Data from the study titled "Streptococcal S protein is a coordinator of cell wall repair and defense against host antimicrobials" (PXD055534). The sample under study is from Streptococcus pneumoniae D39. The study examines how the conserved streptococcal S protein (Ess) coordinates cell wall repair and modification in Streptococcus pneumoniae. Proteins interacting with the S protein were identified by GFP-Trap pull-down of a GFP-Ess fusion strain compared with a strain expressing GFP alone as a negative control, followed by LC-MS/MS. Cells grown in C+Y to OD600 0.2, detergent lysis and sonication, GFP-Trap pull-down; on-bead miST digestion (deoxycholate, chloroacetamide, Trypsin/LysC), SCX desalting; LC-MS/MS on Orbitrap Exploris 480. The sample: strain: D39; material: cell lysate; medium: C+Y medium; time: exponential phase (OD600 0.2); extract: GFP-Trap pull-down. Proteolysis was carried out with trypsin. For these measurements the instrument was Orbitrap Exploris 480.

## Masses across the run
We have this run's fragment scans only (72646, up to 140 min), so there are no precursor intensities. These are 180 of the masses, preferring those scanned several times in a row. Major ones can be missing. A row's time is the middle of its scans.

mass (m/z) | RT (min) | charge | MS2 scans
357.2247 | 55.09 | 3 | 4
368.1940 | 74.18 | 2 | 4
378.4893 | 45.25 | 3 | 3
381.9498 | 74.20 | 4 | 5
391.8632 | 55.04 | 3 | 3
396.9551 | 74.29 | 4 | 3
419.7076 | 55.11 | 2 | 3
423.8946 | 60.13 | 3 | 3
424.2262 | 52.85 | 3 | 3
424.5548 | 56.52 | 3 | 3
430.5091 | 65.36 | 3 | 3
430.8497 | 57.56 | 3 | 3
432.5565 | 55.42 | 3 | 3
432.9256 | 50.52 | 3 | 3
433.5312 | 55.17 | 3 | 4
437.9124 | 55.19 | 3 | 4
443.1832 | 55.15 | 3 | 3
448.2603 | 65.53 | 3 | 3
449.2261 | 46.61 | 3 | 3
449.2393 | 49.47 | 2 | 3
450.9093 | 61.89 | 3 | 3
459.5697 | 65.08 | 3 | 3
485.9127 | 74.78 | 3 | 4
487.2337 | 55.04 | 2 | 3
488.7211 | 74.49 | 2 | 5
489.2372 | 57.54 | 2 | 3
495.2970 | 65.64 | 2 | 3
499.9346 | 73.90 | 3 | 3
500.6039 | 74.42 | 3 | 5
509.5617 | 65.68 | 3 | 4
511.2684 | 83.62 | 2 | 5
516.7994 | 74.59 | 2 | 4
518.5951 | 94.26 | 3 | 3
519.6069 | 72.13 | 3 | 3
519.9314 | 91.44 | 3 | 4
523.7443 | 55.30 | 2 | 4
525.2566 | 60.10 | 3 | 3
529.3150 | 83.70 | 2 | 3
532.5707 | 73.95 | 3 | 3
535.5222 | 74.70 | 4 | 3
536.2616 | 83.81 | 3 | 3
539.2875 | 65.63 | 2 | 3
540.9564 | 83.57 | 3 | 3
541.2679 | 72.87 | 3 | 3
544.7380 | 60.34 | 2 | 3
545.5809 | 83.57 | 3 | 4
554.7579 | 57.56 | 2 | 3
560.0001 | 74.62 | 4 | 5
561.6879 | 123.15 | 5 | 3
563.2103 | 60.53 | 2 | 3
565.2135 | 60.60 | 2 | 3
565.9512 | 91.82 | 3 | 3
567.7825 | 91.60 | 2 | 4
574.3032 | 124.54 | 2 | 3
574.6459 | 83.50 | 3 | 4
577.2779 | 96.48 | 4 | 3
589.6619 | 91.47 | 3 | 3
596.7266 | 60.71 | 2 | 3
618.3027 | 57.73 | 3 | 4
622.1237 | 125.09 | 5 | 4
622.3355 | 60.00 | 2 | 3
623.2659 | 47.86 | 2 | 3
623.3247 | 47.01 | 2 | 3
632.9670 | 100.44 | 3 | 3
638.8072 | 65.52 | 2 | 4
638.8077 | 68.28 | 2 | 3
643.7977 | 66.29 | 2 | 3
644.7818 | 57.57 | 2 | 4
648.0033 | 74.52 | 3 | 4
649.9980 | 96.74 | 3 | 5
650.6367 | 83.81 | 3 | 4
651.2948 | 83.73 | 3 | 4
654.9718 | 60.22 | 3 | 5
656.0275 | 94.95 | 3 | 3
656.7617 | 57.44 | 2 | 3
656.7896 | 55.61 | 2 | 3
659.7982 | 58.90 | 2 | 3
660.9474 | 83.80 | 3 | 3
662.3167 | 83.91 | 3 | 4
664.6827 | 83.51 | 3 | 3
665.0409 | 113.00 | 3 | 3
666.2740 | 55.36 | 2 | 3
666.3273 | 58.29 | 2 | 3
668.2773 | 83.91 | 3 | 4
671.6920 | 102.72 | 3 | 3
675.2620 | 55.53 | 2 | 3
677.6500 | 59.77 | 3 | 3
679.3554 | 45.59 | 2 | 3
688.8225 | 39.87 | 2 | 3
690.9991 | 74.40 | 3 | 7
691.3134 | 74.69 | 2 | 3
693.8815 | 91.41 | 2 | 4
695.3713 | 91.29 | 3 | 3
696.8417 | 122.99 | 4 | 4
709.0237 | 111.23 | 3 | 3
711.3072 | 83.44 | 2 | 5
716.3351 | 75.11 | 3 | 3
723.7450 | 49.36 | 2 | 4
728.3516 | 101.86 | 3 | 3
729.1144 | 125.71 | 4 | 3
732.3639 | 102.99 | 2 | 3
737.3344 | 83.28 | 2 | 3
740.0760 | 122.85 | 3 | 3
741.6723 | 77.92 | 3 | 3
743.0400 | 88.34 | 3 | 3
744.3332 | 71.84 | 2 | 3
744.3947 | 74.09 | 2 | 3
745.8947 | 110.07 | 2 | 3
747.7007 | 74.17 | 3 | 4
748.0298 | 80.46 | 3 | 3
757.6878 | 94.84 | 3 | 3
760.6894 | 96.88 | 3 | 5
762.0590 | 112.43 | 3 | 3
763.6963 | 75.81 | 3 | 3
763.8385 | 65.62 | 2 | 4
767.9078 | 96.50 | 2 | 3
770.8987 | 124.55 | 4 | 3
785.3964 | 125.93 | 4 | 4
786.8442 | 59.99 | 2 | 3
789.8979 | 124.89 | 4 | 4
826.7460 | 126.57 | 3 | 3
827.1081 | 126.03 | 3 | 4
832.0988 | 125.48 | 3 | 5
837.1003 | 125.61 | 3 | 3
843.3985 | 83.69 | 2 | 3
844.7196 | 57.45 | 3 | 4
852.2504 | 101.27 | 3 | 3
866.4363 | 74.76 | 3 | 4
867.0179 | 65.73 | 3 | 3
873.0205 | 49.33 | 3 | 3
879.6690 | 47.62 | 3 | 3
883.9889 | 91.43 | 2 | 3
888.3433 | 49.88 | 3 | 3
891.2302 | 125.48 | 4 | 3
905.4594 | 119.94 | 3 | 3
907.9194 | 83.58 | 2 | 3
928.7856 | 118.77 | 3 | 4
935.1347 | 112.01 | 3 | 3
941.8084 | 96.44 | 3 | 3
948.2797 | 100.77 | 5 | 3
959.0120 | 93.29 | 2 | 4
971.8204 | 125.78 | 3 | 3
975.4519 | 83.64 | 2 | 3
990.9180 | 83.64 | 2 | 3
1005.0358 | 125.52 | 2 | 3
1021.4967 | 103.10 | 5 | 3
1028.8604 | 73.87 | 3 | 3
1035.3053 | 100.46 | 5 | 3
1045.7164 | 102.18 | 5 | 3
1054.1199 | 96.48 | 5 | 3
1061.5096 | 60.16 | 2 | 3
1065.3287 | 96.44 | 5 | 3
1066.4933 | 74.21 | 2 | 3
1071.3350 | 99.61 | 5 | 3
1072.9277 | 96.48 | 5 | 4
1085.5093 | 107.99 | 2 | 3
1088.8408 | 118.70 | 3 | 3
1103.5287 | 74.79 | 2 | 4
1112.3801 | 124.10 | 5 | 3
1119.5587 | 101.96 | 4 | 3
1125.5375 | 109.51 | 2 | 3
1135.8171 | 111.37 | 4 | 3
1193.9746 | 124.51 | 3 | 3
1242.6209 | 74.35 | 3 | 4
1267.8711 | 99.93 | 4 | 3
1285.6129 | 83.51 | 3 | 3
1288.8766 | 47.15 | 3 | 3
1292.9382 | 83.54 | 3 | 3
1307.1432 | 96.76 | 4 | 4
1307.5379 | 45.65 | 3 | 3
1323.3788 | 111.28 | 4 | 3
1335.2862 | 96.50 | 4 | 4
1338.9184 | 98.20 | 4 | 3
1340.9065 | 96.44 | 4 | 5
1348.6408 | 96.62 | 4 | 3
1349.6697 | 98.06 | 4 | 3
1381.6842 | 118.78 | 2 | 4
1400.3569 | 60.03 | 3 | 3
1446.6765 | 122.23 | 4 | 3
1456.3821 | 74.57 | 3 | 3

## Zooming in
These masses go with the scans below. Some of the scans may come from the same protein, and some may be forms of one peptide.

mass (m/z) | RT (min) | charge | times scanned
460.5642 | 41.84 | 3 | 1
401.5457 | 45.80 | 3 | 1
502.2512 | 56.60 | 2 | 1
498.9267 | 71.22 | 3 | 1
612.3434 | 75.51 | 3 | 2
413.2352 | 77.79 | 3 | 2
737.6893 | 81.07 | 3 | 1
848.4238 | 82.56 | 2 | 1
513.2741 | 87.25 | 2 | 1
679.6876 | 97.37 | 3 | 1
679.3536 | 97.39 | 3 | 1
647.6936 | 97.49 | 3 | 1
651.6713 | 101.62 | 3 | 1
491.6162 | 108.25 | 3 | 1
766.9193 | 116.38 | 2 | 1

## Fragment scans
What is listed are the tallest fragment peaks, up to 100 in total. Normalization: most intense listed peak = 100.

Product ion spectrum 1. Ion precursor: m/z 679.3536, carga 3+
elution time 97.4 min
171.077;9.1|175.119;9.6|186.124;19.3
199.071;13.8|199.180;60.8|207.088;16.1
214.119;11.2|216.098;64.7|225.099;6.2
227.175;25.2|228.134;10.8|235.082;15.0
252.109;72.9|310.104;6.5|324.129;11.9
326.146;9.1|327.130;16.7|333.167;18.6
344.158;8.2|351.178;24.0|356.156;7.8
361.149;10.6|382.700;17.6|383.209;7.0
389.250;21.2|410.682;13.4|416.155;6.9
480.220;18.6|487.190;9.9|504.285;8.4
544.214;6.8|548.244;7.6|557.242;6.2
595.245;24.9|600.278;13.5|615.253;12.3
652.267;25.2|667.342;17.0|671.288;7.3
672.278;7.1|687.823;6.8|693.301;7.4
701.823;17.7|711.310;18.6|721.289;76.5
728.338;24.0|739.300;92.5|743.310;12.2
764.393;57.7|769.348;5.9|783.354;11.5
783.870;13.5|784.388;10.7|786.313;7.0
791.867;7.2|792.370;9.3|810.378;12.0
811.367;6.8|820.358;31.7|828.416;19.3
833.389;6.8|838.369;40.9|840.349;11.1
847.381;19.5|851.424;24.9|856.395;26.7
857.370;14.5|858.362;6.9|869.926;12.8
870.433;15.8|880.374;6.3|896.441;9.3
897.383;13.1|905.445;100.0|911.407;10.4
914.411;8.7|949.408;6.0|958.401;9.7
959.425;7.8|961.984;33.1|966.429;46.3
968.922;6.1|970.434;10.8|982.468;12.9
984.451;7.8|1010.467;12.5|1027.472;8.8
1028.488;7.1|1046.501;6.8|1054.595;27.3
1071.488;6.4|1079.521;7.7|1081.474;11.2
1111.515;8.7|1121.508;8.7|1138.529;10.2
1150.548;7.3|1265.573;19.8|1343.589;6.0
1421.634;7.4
Top candidate: ILAGDRVTVEMSPYDLTR [confident, 99%]
What each peak is: 175.119: y_1, 186.124: y_3-18(2+), 199.180: a_2, 227.175: b_2, 382.700: y_6(2+), 389.250: y_3, 667.342: y_5, 764.393: y_6, 851.424: y_7, 869.926: y_15(2+), 870.433: y_15(2+) isotope, 896.441: y_16-18(2+), 905.445: y_16(2+), 961.984: y_17(2+), 982.468: y_8, 1054.595: b_10, 1111.515: y_9

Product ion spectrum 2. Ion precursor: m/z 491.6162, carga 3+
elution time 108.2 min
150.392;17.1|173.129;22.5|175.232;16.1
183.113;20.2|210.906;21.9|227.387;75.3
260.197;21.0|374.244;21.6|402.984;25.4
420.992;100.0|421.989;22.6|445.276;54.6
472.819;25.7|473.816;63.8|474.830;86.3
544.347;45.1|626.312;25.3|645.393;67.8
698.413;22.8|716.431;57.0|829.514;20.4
Top candidate: LDVSGTALATVANIK [confident, 99%]
What each peak is: 260.197: y_2, 374.244: y_3, 445.276: y_4, 544.347: y_5, 626.312: b_7-18, 645.393: y_6, 698.413: y_7-18, 716.431: y_7, 829.514: y_8

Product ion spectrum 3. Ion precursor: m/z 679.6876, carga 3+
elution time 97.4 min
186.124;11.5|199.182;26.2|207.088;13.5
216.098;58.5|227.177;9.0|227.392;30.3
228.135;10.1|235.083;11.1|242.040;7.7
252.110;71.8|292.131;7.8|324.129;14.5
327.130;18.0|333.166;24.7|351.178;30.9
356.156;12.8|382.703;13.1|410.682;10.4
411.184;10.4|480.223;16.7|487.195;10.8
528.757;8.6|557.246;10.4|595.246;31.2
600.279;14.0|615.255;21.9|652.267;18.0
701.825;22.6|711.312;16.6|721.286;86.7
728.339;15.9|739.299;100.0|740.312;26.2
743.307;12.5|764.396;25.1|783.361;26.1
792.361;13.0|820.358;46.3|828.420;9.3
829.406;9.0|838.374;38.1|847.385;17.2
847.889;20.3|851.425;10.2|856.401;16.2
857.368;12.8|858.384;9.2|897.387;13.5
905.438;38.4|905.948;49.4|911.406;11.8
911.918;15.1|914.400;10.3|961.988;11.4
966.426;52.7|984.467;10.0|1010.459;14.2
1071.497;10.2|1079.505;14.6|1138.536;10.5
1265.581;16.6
Top candidate: ILAGDRVTVEMSPYDLTR as its M+1 isotope [tentative, 55%]
What each peak is: 186.124: y_3-18(2+), 199.182: a_2, 227.177: b_2, 382.703: y_6(2+), 764.396: y_6, 851.425: y_7, 905.438: y_16(2+), 905.948: y_16(2+) isotope, 961.988: y_17(2+)

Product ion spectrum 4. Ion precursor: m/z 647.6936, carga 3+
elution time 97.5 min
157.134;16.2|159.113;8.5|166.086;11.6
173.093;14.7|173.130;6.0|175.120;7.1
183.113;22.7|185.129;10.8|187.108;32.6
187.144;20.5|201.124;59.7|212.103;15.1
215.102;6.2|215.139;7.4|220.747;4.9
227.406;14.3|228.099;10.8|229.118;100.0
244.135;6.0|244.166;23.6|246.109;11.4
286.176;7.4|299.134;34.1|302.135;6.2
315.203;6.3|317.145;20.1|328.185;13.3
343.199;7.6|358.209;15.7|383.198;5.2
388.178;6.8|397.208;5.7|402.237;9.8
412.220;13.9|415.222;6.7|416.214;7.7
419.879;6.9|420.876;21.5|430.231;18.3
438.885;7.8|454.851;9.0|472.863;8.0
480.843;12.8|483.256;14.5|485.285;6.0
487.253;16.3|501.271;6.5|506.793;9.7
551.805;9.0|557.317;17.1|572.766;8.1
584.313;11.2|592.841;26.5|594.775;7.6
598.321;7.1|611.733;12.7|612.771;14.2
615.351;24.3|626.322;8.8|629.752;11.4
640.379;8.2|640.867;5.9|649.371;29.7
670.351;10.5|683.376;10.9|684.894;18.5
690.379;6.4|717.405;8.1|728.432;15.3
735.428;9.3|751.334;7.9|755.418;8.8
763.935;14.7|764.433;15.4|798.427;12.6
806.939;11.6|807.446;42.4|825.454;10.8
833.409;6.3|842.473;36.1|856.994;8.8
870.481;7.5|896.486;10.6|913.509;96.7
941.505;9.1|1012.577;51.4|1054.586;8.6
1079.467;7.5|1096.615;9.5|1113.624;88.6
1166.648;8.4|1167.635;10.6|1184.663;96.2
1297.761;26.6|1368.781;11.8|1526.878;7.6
Relative to scan 2, this peptide measures about 468.23 Da heavier. Shifted by that mass: that scan's y_2 to 728.432 (y_6 here), y_3 to 842.473 (y_7 here), y_4 to 913.509 (y_8 here), y_5 to 1012.577 (y_9 here), y_6 to 1113.624 (y_10 here).
Top candidate: LDVSGTALATVANIKENPK [confident, 99%]
What each peak is: 157.134: internal AL-28, 159.113: internal VS-28, 173.093: internal TA, 185.129: internal AL, 187.108: internal VS, 201.124: a_2, 212.103: internal NP, 215.102: internal DV, 228.099: internal SGT-18, 229.118: b_2, 244.166: y_2, 246.109: internal SGT, 286.176: internal TAL, 302.135: internal DVS, 317.145: internal SGTA, 328.185: b_3, 343.199: internal GTAL, 358.209: y_3, 397.208: b_4-18, 415.222: b_4, 487.253: y_4, 506.793: y_9(2+), 557.317: y_10(2+), 584.313: y_11-17(2+), 592.841: y_11(2+), 598.321: y_5-17, 615.351: y_5, 626.322: b_7-18, 640.379: y_12-18(2+), 640.867: y_12-17(2+), 649.371: y_12(2+), 684.894: y_13(2+), 728.432: y_6, 735.428: y_14(2+), 755.418: y_15-17(2+), 763.935: y_15(2+), 764.433: y_15(2+) isotope, 798.427: y_16-18(2+), 807.446: y_16(2+), 825.454: y_7-17, 842.473: y_7, 856.994: y_17(2+), 896.486: y_8-17, 913.509: y_8, 1012.577: y_9, 1096.615: y_10-17, 1113.624: y_10, 1166.648: y_11-18, 1167.635: y_11-17, 1184.663: y_11, 1297.761: y_12, 1368.781: y_13, 1526.878: y_15

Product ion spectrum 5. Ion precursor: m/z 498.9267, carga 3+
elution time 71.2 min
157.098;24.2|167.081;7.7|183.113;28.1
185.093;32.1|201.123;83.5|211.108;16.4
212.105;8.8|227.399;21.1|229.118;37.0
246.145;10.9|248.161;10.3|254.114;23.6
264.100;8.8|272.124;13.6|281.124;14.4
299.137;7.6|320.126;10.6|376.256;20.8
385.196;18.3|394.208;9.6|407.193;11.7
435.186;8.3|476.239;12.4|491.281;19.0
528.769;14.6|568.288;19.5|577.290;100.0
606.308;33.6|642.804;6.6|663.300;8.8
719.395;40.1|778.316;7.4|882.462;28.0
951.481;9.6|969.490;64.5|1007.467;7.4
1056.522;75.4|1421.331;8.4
Top candidate: EVIPSSYLDDKTK [confident, 99%]
What each peak is: 157.098: internal PS-28, 167.081: internal PS-18, 185.093: internal PS, 201.123: a_2, 211.108: b_2-18, 229.118: b_2, 246.145: y_4(2+), 248.161: y_2, 254.114: internal PSS-18, 272.124: internal PSS, 376.256: y_3, 385.196: y_10(3+), 435.186: internal PSSY, 476.239: y_8-18(2+), 491.281: y_4, 528.769: y_9(2+), 568.288: y_10-18(2+), 577.290: y_10(2+), 606.308: y_5, 663.300: internal PSSYLD, 719.395: y_6, 882.462: y_7, 951.481: y_8-18, 969.490: y_8, 1056.522: y_9

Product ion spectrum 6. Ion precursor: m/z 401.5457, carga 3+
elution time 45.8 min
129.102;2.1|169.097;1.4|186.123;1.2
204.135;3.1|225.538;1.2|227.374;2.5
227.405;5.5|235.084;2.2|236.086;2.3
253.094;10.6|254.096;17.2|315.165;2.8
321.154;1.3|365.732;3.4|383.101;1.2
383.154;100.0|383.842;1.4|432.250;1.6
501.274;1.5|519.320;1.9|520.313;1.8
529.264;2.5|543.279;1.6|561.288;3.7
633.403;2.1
Top candidate: AKDDVIEVEGK [fairly confident, 90%]
What each peak is: 129.102: y_1-18, 186.123: y_2-18, 204.135: y_2, 315.165: b_3, 432.250: y_4, 529.264: b_5, 543.279: y_5-18, 561.288: y_5

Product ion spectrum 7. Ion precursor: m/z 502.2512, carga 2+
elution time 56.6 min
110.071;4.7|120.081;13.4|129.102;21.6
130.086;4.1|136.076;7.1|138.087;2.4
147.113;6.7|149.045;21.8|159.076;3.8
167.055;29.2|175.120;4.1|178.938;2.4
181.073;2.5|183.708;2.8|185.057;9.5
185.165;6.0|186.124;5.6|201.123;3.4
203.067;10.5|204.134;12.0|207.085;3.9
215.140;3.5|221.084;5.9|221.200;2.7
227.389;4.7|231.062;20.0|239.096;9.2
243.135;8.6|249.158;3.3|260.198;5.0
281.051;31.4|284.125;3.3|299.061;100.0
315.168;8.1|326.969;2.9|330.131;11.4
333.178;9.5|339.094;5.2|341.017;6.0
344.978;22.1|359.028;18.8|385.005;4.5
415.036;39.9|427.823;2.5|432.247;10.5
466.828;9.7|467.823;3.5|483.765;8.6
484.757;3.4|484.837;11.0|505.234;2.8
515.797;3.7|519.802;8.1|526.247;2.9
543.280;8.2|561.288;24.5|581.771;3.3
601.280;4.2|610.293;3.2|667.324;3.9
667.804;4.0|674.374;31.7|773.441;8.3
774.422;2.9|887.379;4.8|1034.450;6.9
Against scan 6, the neutral mass is about 199.13 Da lighter. Recurring here: that scan's y_2, y_4 and y_5. Moved by the same mass: that scan's b_5 to 330.131 (b_3 here).
Top candidate: DDVIEVEGK [confident, 99%]
What each peak is: 129.102: y_1-18, 130.086: y_1-17, 147.113: y_1, 186.124: y_2-18, 203.067: a_2, 204.134: y_2, 231.062: b_2, 315.168: y_3-18, 330.131: b_3, 333.178: y_3, 432.247: y_4, 543.280: y_5-18, 561.288: y_5, 674.374: y_6, 773.441: y_7

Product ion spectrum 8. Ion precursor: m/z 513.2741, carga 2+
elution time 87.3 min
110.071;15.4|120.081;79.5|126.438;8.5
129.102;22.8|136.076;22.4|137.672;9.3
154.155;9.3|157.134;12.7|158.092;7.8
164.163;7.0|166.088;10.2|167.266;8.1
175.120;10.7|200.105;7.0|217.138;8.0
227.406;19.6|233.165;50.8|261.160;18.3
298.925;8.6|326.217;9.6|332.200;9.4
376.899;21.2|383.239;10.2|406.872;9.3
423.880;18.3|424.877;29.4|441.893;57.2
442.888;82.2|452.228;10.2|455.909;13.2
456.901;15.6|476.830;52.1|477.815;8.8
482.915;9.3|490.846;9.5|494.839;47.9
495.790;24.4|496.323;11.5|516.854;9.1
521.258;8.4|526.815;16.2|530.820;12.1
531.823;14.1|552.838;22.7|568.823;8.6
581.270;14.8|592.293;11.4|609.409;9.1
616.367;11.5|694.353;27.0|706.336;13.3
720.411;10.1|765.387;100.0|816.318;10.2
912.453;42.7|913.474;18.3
Top candidate: IFALENYR [confident, 99%]
What each peak is: 120.081: immonium F, 136.076: immonium Y, 158.092: y_1-17, 175.120: y_1, 233.165: a_2, 261.160: b_2, 332.200: b_3, 452.228: y_3, 581.270: y_4, 694.353: y_5, 765.387: y_6, 912.453: y_7

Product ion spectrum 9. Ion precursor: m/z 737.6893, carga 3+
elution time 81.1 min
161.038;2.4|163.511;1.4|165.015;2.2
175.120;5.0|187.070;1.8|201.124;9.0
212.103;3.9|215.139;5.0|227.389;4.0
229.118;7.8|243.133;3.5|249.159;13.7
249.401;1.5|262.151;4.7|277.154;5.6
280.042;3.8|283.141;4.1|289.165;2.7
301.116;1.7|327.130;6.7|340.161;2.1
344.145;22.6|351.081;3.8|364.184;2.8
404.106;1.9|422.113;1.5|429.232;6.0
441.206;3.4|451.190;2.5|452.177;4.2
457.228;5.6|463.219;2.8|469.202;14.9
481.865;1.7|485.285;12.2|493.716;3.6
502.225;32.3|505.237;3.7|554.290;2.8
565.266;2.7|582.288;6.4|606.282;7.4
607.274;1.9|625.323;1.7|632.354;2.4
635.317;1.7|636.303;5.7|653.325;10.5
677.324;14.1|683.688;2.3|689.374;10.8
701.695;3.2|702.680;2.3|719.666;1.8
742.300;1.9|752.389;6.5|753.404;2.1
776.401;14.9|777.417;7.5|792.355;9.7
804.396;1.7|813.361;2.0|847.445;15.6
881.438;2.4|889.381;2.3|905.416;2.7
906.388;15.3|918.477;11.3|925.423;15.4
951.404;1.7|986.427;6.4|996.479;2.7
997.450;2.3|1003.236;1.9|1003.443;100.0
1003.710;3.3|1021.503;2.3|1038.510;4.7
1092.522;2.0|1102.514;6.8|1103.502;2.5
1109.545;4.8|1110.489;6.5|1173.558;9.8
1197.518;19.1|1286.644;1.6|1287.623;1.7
Top candidate: VEDIPANGEIAVPNDATNESR [confident, 99%]
What each peak is: 175.120: y_1, 187.070: internal GE, 201.124: a_2, 212.103: internal PN, 215.139: internal EI-28, 229.118: b_2, 243.133: internal EI, 262.151: y_2, 283.141: internal PAN, 301.116: internal NGE, 327.130: internal PND, 340.161: internal PANG, 344.145: b_3, 429.232: a_4, 457.228: b_4, 469.202: internal PANGE, 493.716: y_9-17(2+), 502.225: y_9(2+), 505.237: y_4, 554.290: b_5, 582.288: internal PANGEI, 606.282: y_5, 625.323: b_6, 635.317: y_12-17(2+), 677.324: y_6, 792.355: y_7, 889.381: y_8-17, 906.388: y_8, 925.423: b_9, 986.427: y_9-17, 1003.443: y_9, 1021.503: b_10-17, 1038.510: b_10, 1092.522: b_11-17, 1102.514: y_10, 1109.545: b_11, 1173.558: y_11, 1286.644: y_12

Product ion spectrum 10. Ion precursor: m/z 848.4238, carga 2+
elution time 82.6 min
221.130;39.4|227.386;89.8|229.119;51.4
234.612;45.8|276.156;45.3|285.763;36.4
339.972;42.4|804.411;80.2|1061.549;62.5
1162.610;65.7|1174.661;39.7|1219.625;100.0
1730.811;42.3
Top candidate: IDTFGTGTVAESQLEK [fairly confident, 90%]
What each peak is: 229.119: b_2, 276.156: y_2, 804.411: y_7, 1061.549: y_10, 1219.625: y_12

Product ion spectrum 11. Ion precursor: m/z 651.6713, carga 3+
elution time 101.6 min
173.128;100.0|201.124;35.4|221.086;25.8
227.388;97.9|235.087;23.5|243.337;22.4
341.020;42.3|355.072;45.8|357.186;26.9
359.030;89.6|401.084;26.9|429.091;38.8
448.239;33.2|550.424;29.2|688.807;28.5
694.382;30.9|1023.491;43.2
Top candidate: SLSSVDAAVVNNTFVTEAK as its M+1 isotope [tentative, 60%]
What each peak is: 173.128: a_2, 201.124: b_2, 448.239: y_4, 694.382: y_6, 1023.491: y_9

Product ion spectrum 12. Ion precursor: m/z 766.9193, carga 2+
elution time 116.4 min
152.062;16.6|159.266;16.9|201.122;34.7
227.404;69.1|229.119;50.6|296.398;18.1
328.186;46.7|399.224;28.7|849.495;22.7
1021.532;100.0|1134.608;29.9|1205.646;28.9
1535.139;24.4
Top candidate: DLVAIGDTYISPIR [fairly confident, 90%]
What each peak is: 201.122: a_2, 229.119: b_2, 328.186: b_3, 399.224: b_4, 849.495: y_7, 1021.532: y_9, 1134.608: y_10, 1205.646: y_11

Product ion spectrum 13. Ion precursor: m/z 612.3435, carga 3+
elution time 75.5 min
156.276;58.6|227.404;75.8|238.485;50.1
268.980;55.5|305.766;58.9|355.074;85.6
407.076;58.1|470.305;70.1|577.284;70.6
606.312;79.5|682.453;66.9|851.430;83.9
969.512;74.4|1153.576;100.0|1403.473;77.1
Top candidate: VIKEVIPSSYLDDKTK [tentative, 60%]
What each peak is: 470.305: b_4, 606.312: y_5, 682.453: b_6, 1153.576: y_10

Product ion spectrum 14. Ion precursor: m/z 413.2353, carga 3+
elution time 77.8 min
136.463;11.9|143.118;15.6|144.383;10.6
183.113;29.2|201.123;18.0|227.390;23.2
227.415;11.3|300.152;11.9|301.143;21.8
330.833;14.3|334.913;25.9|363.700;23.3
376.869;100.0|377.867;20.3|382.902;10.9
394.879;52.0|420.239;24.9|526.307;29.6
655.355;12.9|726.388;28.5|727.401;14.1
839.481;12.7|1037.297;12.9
Top candidate: EVGLLAEHLTR [fairly confident, 90%]
What each peak is: 201.123: a_2, 363.700: y_6(2+), 420.239: y_7(2+), 526.307: y_4, 655.355: y_5, 726.388: y_6, 839.481: y_7

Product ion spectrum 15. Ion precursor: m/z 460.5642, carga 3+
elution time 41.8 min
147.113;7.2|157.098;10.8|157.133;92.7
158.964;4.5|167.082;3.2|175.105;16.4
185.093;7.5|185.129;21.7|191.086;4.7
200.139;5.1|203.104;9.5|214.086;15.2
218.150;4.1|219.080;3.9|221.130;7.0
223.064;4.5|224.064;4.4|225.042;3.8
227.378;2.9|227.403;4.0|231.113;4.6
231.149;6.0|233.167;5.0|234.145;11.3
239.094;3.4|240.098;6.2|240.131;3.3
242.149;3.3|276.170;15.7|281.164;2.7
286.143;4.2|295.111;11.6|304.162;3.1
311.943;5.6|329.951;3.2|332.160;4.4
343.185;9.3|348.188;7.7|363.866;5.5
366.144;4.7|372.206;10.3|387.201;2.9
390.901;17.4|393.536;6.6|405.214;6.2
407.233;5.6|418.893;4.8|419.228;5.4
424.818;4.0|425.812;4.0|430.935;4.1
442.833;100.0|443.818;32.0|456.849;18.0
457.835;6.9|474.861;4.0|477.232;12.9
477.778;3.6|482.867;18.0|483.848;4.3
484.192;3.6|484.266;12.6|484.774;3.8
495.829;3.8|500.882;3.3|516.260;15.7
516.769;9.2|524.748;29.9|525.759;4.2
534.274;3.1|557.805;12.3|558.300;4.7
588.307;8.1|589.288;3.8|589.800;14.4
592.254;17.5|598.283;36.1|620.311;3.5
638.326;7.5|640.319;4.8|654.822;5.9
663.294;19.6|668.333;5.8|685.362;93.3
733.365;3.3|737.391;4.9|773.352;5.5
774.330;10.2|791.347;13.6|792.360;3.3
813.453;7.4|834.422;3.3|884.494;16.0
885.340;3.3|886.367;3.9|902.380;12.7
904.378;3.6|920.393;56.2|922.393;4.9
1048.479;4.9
Top candidate: ALFKEQADENSK [confident, 99%]
What each peak is: 147.113: y_1, 157.133: a_2, 185.129: b_2, 234.145: y_2, 348.188: y_3, 387.201: internal FKE-18, 405.214: internal FKE, 477.232: y_4, 524.748: y_9(2+), 592.254: y_5, 598.283: y_10(2+), 654.822: y_11(2+), 663.294: y_6, 774.330: y_7-17, 791.347: y_7, 902.380: y_8-18, 920.393: y_8, 1048.479: y_9

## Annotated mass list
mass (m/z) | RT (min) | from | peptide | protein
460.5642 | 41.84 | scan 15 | ALFKEQADENSK | Lipoprotein (A0A0H2ZPC6)
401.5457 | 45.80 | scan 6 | AKDDVIEVEGK | infA
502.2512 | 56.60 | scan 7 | DDVIEVEGK | infA
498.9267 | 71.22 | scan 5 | EVIPSSYLDDKTK | metK
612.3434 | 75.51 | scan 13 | VIKEVIPSSYLDDKTK (uncertain) | metK, if the peptide is right
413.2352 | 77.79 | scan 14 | EVGLLAEHLTR | amiF
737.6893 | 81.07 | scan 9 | VEDIPANGEIAVPNDATNESR | Lipoprotein (A0A0H2ZPC6)
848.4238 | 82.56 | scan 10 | IDTFGTGTVAESQLEK | metK
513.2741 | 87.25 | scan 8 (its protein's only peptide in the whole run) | IFALENYR | SpoU rRNA Methylase family protein (A0A0H2ZPS9) (rests on one peptide)
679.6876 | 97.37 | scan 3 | ILAGDRVTVEMSPYDLTR as its M+1 isotope (uncertain) | infA, if the peptide is right
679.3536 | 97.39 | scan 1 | ILAGDRVTVEMSPYDLTR | infA
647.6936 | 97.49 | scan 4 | LDVSGTALATVANIKENPK | Lipoprotein (A0A0H2ZPC6)
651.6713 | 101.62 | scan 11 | SLSSVDAAVVNNTFVTEAK as its M+1 isotope (uncertain) | Lipoprotein (A0A0H2ZPC6), if the peptide is right
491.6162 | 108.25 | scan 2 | LDVSGTALATVANIK | Lipoprotein (A0A0H2ZPC6)
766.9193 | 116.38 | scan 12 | DLVAIGDTYISPIR | Lipoprotein (A0A0H2ZPC6)

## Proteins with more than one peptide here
- Scans 1, 6 and 7: 3 peptides of Translation initiation factor IF-1 (infA, Q04ML4). These scans cover residues 2-12 and 47-64 of its 72 residues. Scan 3 may belong here too.
- Scans 2, 4, 9, 12 and 15: 5 peptides of Lipoprotein (SPD_0151, A0A0H2ZPC6). These scans cover residues 106-119, 134-154, 167-185 and 224-235 of its 284 residues. Scan 11 may belong here too.
- Scans 5 and 10: 2 peptides of S-adenosylmethionine synthase (metK, Q04LE0). These scans cover residues 222-234 and 325-340 of its 396 residues. Scan 13 may belong here too.